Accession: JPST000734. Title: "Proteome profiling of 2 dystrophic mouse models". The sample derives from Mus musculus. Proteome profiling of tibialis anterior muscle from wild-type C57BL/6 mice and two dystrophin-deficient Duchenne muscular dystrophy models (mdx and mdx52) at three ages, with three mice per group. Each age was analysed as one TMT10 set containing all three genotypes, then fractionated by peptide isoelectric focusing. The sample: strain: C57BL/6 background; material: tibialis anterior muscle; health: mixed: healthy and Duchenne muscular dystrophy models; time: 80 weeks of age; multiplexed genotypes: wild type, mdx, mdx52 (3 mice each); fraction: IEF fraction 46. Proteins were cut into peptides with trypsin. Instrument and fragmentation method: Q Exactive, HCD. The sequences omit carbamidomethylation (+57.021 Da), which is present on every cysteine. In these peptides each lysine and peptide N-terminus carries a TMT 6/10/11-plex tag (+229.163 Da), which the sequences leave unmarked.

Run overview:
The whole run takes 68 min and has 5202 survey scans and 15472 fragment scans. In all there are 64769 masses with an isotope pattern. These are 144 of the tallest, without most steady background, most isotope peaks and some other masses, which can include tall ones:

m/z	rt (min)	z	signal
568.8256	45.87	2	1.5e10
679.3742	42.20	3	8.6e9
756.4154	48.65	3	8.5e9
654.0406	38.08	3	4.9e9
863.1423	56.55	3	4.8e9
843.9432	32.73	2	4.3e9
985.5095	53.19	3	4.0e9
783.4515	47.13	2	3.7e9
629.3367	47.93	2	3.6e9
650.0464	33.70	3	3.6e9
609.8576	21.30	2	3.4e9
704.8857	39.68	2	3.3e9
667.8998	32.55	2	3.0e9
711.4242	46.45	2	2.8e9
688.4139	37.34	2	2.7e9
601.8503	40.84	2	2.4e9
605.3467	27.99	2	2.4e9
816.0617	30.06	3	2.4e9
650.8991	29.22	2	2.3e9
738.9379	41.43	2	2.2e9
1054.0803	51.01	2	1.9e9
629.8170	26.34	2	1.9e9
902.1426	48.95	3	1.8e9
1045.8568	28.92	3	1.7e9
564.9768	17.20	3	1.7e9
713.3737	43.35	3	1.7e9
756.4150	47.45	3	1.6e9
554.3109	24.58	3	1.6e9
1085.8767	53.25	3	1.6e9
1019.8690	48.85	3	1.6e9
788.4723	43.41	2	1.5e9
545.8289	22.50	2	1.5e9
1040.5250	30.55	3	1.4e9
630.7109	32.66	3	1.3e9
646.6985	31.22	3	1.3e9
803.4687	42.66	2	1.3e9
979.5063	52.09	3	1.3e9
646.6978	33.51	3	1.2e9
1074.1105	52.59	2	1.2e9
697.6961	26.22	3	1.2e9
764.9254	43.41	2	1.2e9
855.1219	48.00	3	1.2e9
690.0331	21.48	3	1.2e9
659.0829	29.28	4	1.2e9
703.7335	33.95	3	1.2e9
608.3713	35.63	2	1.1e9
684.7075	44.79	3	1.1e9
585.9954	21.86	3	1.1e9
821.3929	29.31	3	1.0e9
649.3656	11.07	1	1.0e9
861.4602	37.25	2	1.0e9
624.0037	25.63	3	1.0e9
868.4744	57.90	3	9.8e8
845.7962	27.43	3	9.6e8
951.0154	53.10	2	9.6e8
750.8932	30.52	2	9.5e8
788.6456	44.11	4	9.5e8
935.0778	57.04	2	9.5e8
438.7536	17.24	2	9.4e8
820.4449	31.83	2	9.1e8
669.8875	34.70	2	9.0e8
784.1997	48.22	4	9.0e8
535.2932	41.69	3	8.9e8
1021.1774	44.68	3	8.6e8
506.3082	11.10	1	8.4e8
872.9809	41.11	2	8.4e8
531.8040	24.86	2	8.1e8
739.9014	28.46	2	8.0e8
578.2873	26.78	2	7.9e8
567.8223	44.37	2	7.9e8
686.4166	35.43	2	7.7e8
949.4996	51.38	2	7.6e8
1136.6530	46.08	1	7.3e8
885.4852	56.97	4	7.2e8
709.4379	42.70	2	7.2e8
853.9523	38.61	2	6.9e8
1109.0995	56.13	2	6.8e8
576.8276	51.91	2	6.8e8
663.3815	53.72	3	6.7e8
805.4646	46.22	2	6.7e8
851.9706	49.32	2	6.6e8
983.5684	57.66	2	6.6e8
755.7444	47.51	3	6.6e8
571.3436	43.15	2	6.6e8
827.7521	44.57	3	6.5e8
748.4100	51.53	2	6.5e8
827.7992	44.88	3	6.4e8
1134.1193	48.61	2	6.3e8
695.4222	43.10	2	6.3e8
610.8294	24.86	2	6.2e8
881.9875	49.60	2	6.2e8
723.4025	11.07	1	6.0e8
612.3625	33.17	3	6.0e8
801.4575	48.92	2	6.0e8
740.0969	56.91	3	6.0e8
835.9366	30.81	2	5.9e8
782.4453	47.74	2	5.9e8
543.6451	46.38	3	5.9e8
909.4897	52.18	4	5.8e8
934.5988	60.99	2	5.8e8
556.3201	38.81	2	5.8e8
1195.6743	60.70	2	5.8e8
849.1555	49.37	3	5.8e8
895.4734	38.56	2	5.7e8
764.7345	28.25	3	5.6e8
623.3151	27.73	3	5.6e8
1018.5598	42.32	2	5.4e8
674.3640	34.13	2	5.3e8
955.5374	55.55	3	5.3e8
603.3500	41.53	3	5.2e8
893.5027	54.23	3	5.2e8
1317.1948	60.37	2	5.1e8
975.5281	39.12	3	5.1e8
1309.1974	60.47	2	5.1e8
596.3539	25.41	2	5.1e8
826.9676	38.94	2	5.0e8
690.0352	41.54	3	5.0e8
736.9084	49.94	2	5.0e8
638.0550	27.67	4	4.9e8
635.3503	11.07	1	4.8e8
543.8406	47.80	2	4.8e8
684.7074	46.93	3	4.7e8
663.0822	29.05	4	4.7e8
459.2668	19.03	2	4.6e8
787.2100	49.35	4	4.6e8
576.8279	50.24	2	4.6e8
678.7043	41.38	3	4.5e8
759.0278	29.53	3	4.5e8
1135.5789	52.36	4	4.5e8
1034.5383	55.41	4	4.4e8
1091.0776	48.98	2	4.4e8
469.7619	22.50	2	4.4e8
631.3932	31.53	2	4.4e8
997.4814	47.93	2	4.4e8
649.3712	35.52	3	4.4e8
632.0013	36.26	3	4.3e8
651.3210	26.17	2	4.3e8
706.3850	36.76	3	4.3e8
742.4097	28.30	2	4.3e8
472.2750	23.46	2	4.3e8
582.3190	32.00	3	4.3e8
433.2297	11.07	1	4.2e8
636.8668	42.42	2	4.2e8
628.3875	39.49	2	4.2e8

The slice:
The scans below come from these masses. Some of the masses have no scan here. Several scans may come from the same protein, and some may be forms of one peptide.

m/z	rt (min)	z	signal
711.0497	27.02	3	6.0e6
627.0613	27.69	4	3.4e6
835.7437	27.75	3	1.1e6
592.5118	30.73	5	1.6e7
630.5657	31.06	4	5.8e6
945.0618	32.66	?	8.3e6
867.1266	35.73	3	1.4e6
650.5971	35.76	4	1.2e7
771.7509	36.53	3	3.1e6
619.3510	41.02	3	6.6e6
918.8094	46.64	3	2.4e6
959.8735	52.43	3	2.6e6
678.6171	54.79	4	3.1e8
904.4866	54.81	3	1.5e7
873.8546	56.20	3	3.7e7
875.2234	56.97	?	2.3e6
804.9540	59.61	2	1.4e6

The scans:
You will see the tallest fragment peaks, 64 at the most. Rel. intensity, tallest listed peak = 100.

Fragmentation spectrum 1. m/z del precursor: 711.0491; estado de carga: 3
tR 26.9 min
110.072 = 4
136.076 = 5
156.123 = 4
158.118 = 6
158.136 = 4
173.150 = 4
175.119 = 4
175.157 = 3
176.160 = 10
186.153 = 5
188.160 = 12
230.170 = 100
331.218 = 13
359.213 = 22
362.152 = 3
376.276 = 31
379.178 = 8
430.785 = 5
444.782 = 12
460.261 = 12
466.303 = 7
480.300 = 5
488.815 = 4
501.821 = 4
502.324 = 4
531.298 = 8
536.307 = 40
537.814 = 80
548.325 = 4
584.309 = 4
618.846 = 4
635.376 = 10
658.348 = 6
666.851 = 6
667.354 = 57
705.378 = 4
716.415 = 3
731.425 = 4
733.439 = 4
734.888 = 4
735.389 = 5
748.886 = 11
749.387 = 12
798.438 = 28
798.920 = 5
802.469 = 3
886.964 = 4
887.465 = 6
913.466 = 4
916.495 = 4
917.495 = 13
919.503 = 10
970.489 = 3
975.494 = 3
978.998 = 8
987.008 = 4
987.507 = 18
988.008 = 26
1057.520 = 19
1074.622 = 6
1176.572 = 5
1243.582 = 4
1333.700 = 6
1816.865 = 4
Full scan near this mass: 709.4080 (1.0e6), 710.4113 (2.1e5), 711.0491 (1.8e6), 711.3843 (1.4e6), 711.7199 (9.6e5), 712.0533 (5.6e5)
Annotation: 376.28 = y1+ +K, 536.31 = y2+ +C, 635.38 = y3+ +V, 798.44 = y4+ +Y, 913.47 = y5+ +D, 970.49 = y6+ +G, 1057.52 = y7+ +S, 1243.58 = y9+ +AD, 886.96 = y12++ +TAK, 359.21 = b1+ +E, 460.26 = b2+ +T, 531.30 = b3+ +A, 444.78 = b4++ +K, 480.30 = b5++ +A, 1074.62 = b6+ +D, 537.81 = b6++, 1333.70 = b9+ +SGD, 667.35 = b9++, 748.89 = b10++ +Y, 658.35 = b9-H2O++, 331.22 = a1+, 705.38 = prec-NH3+++, 136.08 = immonium Y, 230.17 = cleaved tag, 749.39 = b10++ iso1, 887.47 = y12++ iso1
Leading candidate: ETAKADSGDYVCK [firm, 99%]

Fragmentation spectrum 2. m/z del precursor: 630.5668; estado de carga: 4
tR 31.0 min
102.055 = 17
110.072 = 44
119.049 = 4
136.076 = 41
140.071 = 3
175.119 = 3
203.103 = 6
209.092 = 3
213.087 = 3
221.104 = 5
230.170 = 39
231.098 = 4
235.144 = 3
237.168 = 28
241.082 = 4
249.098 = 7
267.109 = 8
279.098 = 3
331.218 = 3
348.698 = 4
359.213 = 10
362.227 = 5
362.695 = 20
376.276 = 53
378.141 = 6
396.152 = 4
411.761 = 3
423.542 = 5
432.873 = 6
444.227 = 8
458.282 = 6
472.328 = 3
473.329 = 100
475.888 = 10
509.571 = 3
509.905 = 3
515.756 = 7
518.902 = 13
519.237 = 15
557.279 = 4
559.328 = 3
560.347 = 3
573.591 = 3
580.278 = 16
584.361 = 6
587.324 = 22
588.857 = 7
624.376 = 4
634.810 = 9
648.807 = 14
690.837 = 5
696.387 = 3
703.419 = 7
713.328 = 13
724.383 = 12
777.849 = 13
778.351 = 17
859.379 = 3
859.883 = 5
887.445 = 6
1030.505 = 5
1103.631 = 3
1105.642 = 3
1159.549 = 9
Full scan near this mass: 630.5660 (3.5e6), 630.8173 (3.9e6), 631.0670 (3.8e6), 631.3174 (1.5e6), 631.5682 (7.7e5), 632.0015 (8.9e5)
Annotation: 376.28 = y1+ +K, 473.33 = y2+ +P, 237.17 = y2++, 703.42 = y4+ +TE, 359.21 = b1+ +E, 458.28 = b2+ +V, 587.32 = b3+ +E, 724.38 = b4+ +H, 362.70 = b4++, 887.45 = b5+ +Y, 444.23 = b5++, 1030.51 = b6+ +E[Methyl], 515.76 = b6++, 1159.55 = b7+ +E, 580.28 = b7++, 648.81 = b8++ +H, 432.87 = b8+++, 713.33 = b9++ +E, 475.89 = b9+++, 777.85 = b10++ +E, 518.90 = b10+++, 859.38 = b11++ +Y, 584.36 = y3-H2O+, 331.22 = a1+, 559.33 = a3+, 696.39 = a4+, 203.10 = TE-CO internal, 213.09 = TE-H2O internal, 231.10 = TE internal, 249.10 = EH-H2O internal, 267.11 = EH internal, 378.14 = EHE-H2O internal, 396.15 = EHE internal, 102.06 = immonium E, 110.07 = immonium H, 136.08 = immonium Y, 230.17 = cleaved tag, 519.24 = b10+++ iso1, 778.35 = b10++ iso1, 859.88 = b11++ iso1
Leading candidate: EVEHYE[Methyl]EHEEYVTEPK [good, 90%]

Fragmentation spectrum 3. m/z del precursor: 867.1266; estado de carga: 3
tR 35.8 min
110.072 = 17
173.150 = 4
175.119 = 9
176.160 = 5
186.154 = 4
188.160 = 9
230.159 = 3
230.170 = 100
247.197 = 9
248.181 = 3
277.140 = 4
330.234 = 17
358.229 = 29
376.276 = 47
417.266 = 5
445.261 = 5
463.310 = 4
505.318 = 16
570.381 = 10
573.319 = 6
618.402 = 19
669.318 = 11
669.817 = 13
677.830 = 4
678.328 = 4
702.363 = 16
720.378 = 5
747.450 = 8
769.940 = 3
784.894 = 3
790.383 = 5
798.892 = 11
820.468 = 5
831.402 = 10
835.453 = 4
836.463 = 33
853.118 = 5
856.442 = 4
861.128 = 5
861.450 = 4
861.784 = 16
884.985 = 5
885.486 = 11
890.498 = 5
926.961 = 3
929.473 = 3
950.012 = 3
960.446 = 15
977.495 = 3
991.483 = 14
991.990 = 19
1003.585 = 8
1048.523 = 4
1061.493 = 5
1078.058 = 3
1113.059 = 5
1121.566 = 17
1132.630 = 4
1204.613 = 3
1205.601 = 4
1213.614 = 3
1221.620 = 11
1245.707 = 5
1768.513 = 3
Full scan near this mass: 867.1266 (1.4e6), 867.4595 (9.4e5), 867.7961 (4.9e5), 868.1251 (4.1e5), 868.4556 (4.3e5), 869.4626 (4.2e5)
Annotation: 376.28 = y1+ +K, 505.32 = y2+ +E, 618.40 = y3+ +L, 747.45 = y4+ +E, 890.50 = y5+ +E[Methyl], 1003.59 = y6+ +I, 1132.63 = y7+ +E, 1245.71 = y8+ +L, 769.94 = y10++ +HR, 820.47 = y11++ +T, 884.99 = y12++ +E, 1078.06 = y15++ +QEE, 1121.57 = y16++ +S, 358.23 = b1+ +Q, 445.26 = b2+ +S, 573.32 = b3+ +Q, 702.36 = b4+ +E, 831.40 = b5+ +E, 960.45 = b6+ +E, 1061.49 = b7+ +T, 677.83 = b9++ +HR, 798.89 = b11++ +LE, 926.96 = b13++ +IE[Methyl], 991.48 = b14++ +E, 1113.06 = y16-NH3++, 669.32 = b9-NH3++, 790.38 = b11-NH3++, 330.23 = a1+, 417.27 = a2+, 861.13 = prec-H2O+++, 861.45 = prec-NH3+++, 110.07 = immonium H, 230.17 = cleaved tag, 669.82 = b9-NH3++ iso1, 678.33 = b9++ iso1, 991.99 = b14++ iso1
Leading candidate: QSQEEETHRLEIE[Methyl]ELEK [good, 90%]

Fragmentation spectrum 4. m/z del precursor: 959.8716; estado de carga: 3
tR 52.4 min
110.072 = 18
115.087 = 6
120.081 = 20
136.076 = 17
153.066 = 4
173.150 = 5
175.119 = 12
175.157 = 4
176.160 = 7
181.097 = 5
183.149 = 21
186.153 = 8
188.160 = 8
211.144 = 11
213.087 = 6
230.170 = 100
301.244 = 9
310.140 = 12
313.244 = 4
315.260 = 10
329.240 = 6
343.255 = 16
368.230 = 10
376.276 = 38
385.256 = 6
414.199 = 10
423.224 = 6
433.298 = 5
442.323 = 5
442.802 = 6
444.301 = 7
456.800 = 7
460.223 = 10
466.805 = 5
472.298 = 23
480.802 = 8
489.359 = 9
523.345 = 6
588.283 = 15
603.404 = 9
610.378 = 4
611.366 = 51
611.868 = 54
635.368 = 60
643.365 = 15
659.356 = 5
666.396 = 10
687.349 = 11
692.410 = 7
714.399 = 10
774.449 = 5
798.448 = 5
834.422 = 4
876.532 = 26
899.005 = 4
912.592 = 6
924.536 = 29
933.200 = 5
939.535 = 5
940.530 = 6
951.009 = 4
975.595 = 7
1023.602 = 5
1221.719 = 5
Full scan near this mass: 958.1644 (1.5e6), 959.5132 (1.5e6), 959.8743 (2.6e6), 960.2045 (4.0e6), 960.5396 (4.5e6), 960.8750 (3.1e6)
Annotation: 175.12 = y1+ +R, 385.26 = y3+ +PI, 714.40 = y6+ +PTM, 924.54 = y8+ +PI, 1023.60 = y9+ +V, 343.26 = b1+ +L, 472.30 = b2+ +E, 643.37 = b7++, 368.23 = y3-NH3+, 912.59 = b4-CH4SO+, 1221.72 = b7-CH4SO+, 315.26 = a1+, 444.30 = a2+, 230.17 = cleaved tag
Leading candidate: LEM[Oxidation]KPPDIPDSRVPIPTMPIR with an M+1 precursor [speculative, 25%] / LEMKPPDIP[Oxidation]DSRVPIPTMPIR with an M+1 precursor [speculative, 15%] / LEMKPP[Oxidation]DIPDSRVPIPTMPIR with an M+1 precursor [speculative, 10%] / LEMKP[Oxidation]PDIPDSRVPIPTMPIR with an M+1 precursor [speculative, 10%]
Same sequence; the site is what is uncertain.

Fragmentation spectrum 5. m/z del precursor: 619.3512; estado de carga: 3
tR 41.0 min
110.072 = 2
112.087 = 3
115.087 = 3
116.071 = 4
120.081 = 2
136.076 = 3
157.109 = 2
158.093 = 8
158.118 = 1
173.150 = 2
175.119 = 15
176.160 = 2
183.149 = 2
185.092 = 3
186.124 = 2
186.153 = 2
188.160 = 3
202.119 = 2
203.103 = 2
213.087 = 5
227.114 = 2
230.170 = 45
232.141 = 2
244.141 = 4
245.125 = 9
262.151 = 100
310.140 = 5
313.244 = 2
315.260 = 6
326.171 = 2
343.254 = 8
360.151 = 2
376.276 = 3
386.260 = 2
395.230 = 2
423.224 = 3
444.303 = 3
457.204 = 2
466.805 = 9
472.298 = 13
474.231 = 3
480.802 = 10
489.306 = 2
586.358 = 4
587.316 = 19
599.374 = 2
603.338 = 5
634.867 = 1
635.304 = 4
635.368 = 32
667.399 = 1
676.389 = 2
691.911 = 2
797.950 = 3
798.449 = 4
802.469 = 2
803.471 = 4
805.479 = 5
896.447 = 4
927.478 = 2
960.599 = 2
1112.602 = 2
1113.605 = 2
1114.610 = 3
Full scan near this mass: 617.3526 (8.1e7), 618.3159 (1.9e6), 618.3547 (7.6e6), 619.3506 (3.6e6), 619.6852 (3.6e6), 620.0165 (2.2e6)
Annotation: 175.12 = y1+ +R, 262.15 = y2+ +S, 474.23 = y4+ +PD, 587.32 = y5+ +I, 896.45 = y8+ +PPD, 343.25 = b1+ +L, 472.30 = b2+ +E, 603.34 = b3+ +M, 960.60 = b4+ +K, 480.80 = b4++, 635.37 = b7++ +PPD, 691.91 = b8++ +I, 797.95 = b10++ +PD, 157.11 = y1-H2O+, 158.09 = y1-NH3+, 244.14 = y2-H2O+, 245.13 = y2-NH3+, 360.15 = y3-NH3+, 457.20 = y4-NH3+, 315.26 = a1+, 444.30 = a2+, 185.09 = PD-CO internal, 213.09 = PD internal, 310.14 = PPD internal, 326.17 = PDI internal, 423.22 = PPDI internal, 489.31 = MK internal, 586.36 = MKP internal, 635.30 = PPDIPD internal, 667.40 = KPPD internal, 112.09 = immonium R-NH3, 230.17 = cleaved tag, 798.45 = b10++ iso1
Leading candidate: LEMKPPDIPDSR [firm, 99%]

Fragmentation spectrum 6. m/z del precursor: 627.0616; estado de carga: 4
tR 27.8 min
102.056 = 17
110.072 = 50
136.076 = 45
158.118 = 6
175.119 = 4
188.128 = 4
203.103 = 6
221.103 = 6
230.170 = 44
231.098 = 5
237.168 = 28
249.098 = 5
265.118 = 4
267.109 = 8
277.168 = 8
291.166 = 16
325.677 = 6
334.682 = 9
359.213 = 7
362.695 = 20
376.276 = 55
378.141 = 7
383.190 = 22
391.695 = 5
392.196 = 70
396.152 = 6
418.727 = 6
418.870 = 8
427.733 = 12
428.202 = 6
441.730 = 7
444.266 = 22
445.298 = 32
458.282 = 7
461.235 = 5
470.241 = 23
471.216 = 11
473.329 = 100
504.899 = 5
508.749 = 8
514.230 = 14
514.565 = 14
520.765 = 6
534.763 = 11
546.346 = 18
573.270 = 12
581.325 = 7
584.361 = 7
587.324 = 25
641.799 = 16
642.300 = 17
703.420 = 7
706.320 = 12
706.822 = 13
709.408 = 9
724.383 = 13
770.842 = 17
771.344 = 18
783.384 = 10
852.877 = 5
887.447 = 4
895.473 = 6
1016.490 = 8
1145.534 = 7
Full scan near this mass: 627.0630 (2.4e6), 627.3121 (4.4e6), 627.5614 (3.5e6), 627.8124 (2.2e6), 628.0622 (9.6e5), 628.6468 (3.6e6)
Against scan 2, the neutral mass is about 14.02 Da lighter. Shared peaks include that scan's b3+, b4+, b4++, b5+, y1+, y2+, y2++ and y4+. Moved by the same mass, divided by the ion's charge: that scan's b6+ to 1016.49, b6++ to 508.75, b7+ to 1145.53, b7++ to 573.27, b8++ to 641.80.
Annotation: 376.28 = y1+ +K, 473.33 = y2+ +P, 237.17 = y2++, 703.42 = y4+ +TE, 359.21 = b1+ +E, 458.28 = b2+ +V, 587.32 = b3+ +E, 724.38 = b4+ +H, 362.70 = b4++, 887.45 = b5+ +Y, 1016.49 = b6+ +E, 508.75 = b6++, 1145.53 = b7+ +E, 573.27 = b7++, 641.80 = b8++ +H, 428.20 = b8+++, 706.32 = b9++ +E, 471.22 = b9+++, 770.84 = b10++ +E, 514.23 = b10+++, 584.36 = y3-H2O+, 203.10 = TE-CO internal, 231.10 = TE internal, 249.10 = EH-H2O internal, 267.11 = EH internal, 378.14 = EEH-H2O internal, 396.15 = EEH internal, 102.06 = immonium E, 110.07 = immonium H, 136.08 = immonium Y, 230.17 = cleaved tag, 514.57 = b10+++ iso1, 642.30 = b8++ iso1, 706.82 = b9++ iso1, 771.34 = b10++ iso1
Leading candidate: EVEHYEEHEEYVTEPK [firm, 99%]

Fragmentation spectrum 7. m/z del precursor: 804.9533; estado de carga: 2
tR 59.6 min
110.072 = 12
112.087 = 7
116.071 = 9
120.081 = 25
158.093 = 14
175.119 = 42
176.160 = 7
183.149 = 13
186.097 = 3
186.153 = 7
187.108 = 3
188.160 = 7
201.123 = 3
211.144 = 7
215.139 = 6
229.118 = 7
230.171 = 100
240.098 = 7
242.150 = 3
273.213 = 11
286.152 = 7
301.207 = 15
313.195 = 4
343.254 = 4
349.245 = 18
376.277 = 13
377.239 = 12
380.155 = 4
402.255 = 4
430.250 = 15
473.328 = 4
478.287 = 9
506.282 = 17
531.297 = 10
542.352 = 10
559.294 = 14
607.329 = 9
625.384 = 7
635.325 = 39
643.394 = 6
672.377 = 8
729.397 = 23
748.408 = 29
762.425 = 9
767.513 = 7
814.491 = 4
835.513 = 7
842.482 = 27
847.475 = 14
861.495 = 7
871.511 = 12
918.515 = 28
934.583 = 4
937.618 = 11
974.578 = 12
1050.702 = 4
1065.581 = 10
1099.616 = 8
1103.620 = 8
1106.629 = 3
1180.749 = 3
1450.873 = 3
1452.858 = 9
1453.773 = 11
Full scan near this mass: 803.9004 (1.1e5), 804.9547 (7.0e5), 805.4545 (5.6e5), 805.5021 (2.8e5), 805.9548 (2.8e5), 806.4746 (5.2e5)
Annotation: 175.12 = y1+ +R, 762.43 = y6+, 861.50 = y7+ +V, 974.58 = y8+ +L, 1103.62 = y9+ +E, 377.24 = b1+ +F, 506.28 = b2+ +E, 635.33 = b3+ +E, 748.41 = b4+ +L, 847.48 = b5+ +V, 918.52 = b6+ +A, 1065.58 = b7+ +F, 158.09 = y1-NH3+, 286.15 = y2-NH3+, 349.25 = a1+, 478.29 = a2+, 607.33 = a3+, 112.09 = immonium R-NH3, 120.08 = immonium F, 230.17 = cleaved tag
Leading candidate: FEELVAFIQQR [firm, 99%]

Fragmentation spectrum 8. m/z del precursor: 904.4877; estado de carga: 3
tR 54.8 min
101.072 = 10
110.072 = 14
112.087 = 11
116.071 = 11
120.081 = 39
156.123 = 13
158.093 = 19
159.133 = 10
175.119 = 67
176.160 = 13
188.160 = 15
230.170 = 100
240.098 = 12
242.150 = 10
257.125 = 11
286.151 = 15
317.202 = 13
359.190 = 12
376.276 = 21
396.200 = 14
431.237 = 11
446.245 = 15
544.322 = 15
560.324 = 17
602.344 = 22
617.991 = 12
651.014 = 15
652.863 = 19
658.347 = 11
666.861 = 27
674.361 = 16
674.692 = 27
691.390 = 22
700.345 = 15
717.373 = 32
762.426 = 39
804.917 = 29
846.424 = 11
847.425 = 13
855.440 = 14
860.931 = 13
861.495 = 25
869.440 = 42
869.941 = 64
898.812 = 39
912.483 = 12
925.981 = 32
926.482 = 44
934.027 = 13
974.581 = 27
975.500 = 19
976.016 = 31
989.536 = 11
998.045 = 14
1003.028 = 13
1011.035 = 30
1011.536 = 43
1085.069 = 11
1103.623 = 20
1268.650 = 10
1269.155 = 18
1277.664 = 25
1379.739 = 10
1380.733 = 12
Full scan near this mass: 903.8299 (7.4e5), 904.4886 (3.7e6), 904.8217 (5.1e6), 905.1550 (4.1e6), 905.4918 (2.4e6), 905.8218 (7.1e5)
Compared with scan 7, the neutral mass is about 1102.55 Da heavier. Recurring here: that scan's y1+, y6+, y7+, y8+ and y9+.
Annotation: 175.12 = y1+ +R, 431.24 = y3+ +QQ, 544.32 = y4+ +I, 691.39 = y5+ +F, 762.43 = y6+ +A, 861.50 = y7+ +V, 974.58 = y8+ +L, 1103.62 = y9+ +E, 1379.74 = y11+ +FE, 998.05 = y14++ +EKE, 317.20 = b1+ +S, 446.25 = b2+ +E, 602.34 = b3+ +R, 717.37 = b4+ +D, 359.19 = b4++, 846.42 = b5+ +E, 666.86 = b7++ +KE, 804.92 = b9++ +FE, 869.44 = b10++ +E, 925.98 = b11++ +L, 1011.04 = b13++ +VA, 158.09 = y1-NH3+, 286.15 = y2-NH3+, 674.36 = y5-NH3+, 989.54 = y14-NH3++, 700.35 = b4-NH3+, 658.35 = b7-NH3++, 860.93 = b10-NH3++, 898.81 = prec-NH3+++, 242.15 = IQ internal, 257.13 = QQ internal, 101.07 = immonium Q, 112.09 = immonium R-NH3, 120.08 = immonium F, 230.17 = cleaved tag, 869.94 = b10++ iso1, 926.48 = b11++ iso1, 1011.54 = b13++ iso1, 1380.73 = y11+ iso1
Leading candidate: SERDEKEFEELVAFIQQR [firm, 99%]

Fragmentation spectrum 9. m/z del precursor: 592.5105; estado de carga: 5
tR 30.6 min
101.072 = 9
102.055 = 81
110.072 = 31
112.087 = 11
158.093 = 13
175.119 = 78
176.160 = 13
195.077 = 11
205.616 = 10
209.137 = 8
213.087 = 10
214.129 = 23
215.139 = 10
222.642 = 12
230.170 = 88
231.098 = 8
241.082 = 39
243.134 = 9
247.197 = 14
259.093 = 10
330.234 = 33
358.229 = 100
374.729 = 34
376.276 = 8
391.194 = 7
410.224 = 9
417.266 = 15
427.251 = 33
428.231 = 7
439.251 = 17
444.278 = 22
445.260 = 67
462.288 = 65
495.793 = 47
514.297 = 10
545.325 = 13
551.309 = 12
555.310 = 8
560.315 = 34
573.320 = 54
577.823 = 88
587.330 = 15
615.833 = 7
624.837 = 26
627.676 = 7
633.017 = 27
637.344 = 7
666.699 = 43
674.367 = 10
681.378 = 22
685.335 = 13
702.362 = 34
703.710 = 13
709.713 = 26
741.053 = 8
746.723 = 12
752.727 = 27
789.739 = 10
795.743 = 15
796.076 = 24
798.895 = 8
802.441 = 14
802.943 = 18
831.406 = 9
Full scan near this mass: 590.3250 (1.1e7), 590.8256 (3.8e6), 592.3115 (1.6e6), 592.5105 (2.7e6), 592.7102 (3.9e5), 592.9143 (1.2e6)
Annotation: 175.12 = y1+ +R, 391.19 = y3+ +SE, 374.73 = y4++ +K, 439.25 = y5++ +E, 495.79 = y6++ +L, 560.32 = y7++ +E, 624.84 = y8++ +E, 681.38 = y9++ +I, 802.44 = y11++ +LE, 587.33 = y12+++ +R, 633.02 = y13+++ +H, 666.70 = y14+++ +T, 709.71 = y15+++ +E, 752.73 = y16+++ +E, 795.74 = y17+++ +E, 358.23 = b1+ +Q, 445.26 = b2+ +S, 573.32 = b3+ +Q, 702.36 = b4+ +E, 831.41 = b5+ +E, 798.90 = b11++, 158.09 = y1-NH3+, 551.31 = y7-H2O++, 615.83 = y8-H2O++, 427.25 = b2-H2O+, 428.23 = b2-NH3+, 555.31 = b3-H2O+, 685.34 = b4-NH3+, 330.23 = a1+, 417.27 = a2+, 545.33 = a3+, 674.37 = a4+, 213.09 = ET-H2O internal, 215.14 = LE-CO internal, 231.10 = ET internal, 241.08 = EE-H2O internal, 243.13 = LE internal, 259.09 = EE internal, 101.07 = immonium Q, 102.06 = immonium E, 110.07 = immonium H, 112.09 = immonium R-NH3, 230.17 = cleaved tag, 796.08 = y17+++ iso1, 802.94 = y11++ iso1
Leading candidate: QSQEEETHRLEIEELEKSER with an M+1 precursor [firm, 99%]

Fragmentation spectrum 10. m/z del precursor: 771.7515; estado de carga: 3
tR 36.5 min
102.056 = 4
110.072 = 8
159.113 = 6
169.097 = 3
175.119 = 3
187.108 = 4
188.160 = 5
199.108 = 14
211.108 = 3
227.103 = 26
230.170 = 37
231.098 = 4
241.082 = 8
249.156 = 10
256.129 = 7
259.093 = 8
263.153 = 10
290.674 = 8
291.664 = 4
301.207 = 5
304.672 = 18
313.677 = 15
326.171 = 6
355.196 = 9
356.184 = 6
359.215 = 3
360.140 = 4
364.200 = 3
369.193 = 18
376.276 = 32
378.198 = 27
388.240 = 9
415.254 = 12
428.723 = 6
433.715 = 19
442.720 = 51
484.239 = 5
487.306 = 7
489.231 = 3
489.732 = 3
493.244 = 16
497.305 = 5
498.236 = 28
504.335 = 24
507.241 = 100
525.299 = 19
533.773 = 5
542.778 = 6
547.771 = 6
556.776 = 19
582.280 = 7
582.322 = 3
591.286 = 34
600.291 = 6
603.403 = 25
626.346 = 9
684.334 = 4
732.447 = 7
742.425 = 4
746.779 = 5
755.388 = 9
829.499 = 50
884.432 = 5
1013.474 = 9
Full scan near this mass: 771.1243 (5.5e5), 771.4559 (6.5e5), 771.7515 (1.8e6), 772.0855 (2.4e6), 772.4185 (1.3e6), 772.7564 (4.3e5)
Annotation: 376.28 = y1+ +K, 504.34 = y2+ +Q, 603.40 = y3+ +V, 732.45 = y4+ +E, 829.50 = y5+ +P, 415.25 = y5++, 301.21 = b1+ +A, 388.24 = b2+ +S, 525.30 = b3+ +H, 263.15 = b3++, 626.35 = b4+ +T, 313.68 = b4++, 755.39 = b5+ +E, 378.20 = b5++, 884.43 = b6+ +E, 442.72 = b6++, 1013.47 = b7+ +E, 507.24 = b7++, 556.78 = b8++ +V, 600.29 = b9++ +S, 487.31 = y2-NH3+, 304.67 = b4-H2O++, 369.19 = b5-H2O++, 433.72 = b6-H2O++, 498.24 = b7-H2O++, 547.77 = b8-H2O++, 591.29 = b9-H2O++, 684.33 = b11-H2O++, 497.31 = a3+, 159.11 = VS-CO internal, 169.10 = VS-H2O internal, 187.11 = VS internal, 199.11 = PE-CO internal, 227.10 = PE internal, 231.10 = TE internal, 241.08 = EE-H2O internal, 259.09 = EE internal, 326.17 = VPE internal, 360.14 = TEE internal, 102.06 = immonium E, 110.07 = immonium H, 230.17 = cleaved tag
Leading candidate: ASHTEEEVSVSVPEVQK [firm, 99%]

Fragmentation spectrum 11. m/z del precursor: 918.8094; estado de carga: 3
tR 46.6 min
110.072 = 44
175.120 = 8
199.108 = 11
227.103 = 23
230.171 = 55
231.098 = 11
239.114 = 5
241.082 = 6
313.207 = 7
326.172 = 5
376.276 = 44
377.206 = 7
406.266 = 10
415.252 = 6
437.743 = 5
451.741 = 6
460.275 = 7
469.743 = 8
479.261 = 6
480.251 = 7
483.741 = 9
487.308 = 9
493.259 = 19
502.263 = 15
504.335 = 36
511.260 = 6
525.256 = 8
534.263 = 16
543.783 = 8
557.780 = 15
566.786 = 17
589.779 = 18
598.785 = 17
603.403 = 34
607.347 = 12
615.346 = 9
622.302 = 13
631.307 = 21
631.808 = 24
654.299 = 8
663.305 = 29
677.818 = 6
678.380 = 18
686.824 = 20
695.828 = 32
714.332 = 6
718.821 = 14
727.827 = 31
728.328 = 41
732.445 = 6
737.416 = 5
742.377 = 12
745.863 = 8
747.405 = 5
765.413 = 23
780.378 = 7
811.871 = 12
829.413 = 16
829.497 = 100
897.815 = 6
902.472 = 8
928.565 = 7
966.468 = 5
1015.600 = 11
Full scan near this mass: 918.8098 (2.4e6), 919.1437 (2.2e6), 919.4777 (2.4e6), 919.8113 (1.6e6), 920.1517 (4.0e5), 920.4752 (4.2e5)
Against scan 10, the neutral mass is about 441.17 Da heavier. Shared peaks include that scan's y1+, y2+, y3+, y4+, y5+ and y5++. Shifted by that mass, divided by the ion's charge: scan 10's b1+ to 742.38 (b4+ here), b2+ to 829.41 (b5+ here), b3+ to 966.47 (b6+ here), b3++ to 483.74 (b6++ here), b4++ to 534.26 (b7++ here).
Annotation: 376.28 = y1+ +K, 504.34 = y2+ +Q, 603.40 = y3+ +V, 732.45 = y4+ +E, 829.50 = y5+ +P, 415.25 = y5++, 928.57 = y6+ +V, 1015.60 = y7+ +S, 377.21 = b1+ +M[Oxidation], 742.38 = b4+ +FFA, 829.41 = b5+ +S, 966.47 = b6+ +H, 483.74 = b6++, 534.26 = b7++ +T, 598.79 = b8++ +E, 663.31 = b9++ +E, 727.83 = b10++ +E, 487.31 = y2-NH3+, 460.28 = b2-CH4SO+, 607.35 = b3-CH4SO+, 678.38 = b4-CH4SO+, 765.41 = b5-CH4SO+, 902.47 = b6-CH4SO+, 525.26 = b7-H2O++, 589.78 = b8-H2O++, 654.30 = b9-H2O++, 718.82 = b10-H2O++, 811.87 = b12-H2O++, 199.11 = PE-CO internal, 227.10 = PE internal, 231.10 = TE internal, 239.11 = HT internal, 326.17 = VPE internal, 110.07 = immonium H, 230.17 = cleaved tag, 728.33 = b10++ iso1
Leading candidate: M[Oxidation]FFASHTEEEVSVSVPEVQK [firm, 99%]

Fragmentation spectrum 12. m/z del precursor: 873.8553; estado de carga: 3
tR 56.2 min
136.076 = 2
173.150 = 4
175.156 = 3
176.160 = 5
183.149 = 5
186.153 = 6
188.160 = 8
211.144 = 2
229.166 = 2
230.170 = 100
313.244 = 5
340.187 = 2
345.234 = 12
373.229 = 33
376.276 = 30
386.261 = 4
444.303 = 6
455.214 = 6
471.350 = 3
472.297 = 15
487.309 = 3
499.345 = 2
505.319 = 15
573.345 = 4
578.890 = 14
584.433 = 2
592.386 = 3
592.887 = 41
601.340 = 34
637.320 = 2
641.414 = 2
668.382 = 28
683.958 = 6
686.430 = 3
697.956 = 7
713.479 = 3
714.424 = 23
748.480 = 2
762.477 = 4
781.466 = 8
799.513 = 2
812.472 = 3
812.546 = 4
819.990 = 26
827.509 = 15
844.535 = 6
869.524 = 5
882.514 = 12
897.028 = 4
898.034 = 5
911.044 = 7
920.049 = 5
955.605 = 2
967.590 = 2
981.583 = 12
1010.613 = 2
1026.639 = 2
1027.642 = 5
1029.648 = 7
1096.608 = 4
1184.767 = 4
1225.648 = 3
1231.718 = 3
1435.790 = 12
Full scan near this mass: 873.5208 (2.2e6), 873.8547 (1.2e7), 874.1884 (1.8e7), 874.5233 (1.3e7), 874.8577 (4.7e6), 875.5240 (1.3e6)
Annotation: 376.28 = y1+ +K, 505.32 = y2+ +E, 668.38 = y3+ +Y, 781.47 = y4+ +I, 882.51 = y5+ +T, 981.58 = y6+ +V, 1096.61 = y7+ +D, 1225.65 = y8+ +E, 1435.79 = y10+ +PI, 897.03 = y11++ +K, 373.23 = b1+ +E[Methyl], 472.30 = b2+ +V, 601.34 = b3+ +E, 714.42 = b4+ +L, 827.51 = b5+ +L, 1184.77 = b6+ +K, 592.89 = b6++, 641.41 = b7++ +P, 697.96 = b8++ +I, 762.48 = b9++ +E, 819.99 = b10++ +D, 869.52 = b11++ +V, 920.05 = b12++ +T, 487.31 = y2-H2O+, 911.04 = b12-H2O++, 967.59 = b13-H2O++, 345.23 = a1+, 444.30 = a2+, 573.35 = a3+, 686.43 = a4+, 799.51 = a5+, 183.15 = PI-CO internal, 211.14 = PI internal, 340.19 = PIE internal, 455.21 = PIED internal, 471.35 = LK internal, 584.43 = LLK internal, 713.48 = ELLK internal, 136.08 = immonium Y, 230.17 = cleaved tag
Leading candidate: E[Methyl]VELLKPIEDVTIYEK [good, 90%]

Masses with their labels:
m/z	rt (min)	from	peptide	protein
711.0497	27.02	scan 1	ETAKADSGDYVCK	Ttn
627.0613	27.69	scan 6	EVEHYEEHEEYVTEPK	Ttn
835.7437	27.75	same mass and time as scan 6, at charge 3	EVEHYEEHEEYVTEPK	Ttn
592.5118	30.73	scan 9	QSQEEETHRLEIEELEKSER with an M+1 precursor	Ttn
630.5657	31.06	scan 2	EVEHYE[Methyl]EHEEYVTEPK	Ttn
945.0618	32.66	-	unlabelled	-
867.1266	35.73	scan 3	QSQEEETHRLEIE[Methyl]ELEK	Ttn
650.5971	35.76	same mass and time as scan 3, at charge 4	QSQEEETHRLEIE[Methyl]ELEK	Ttn
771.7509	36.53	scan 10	ASHTEEEVSVSVPEVQK	Ttn
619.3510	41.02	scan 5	LEMKPPDIPDSR	Ttn
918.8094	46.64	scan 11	M[Oxidation]FFASHTEEEVSVSVPEVQK	Ttn
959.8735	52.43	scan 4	LEM[Oxidation]KPPDIPDSRVPIPTMPIR with an M+1 precursor (only a guess)	Ttn, if the peptide is right
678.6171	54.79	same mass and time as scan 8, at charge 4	SERDEKEFEELVAFIQQR	Ttn
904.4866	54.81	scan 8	SERDEKEFEELVAFIQQR	Ttn
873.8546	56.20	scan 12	E[Methyl]VELLKPIEDVTIYEK	Ttn
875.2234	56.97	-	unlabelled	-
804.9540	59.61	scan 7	FEELVAFIQQR	Ttn

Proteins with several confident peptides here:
- Scans 1, 2, 3, 5, 6, 7, 8, 9, 10, 11 and 12: 10 peptides of Titin (Ttn, A2ASS6). These scans cover residues 9295-9307, 9503-9537, 9818-9829, 10133-10152, 10649-10664 and 13185-13200 of its 35213 residues. Scan 4 may belong here too.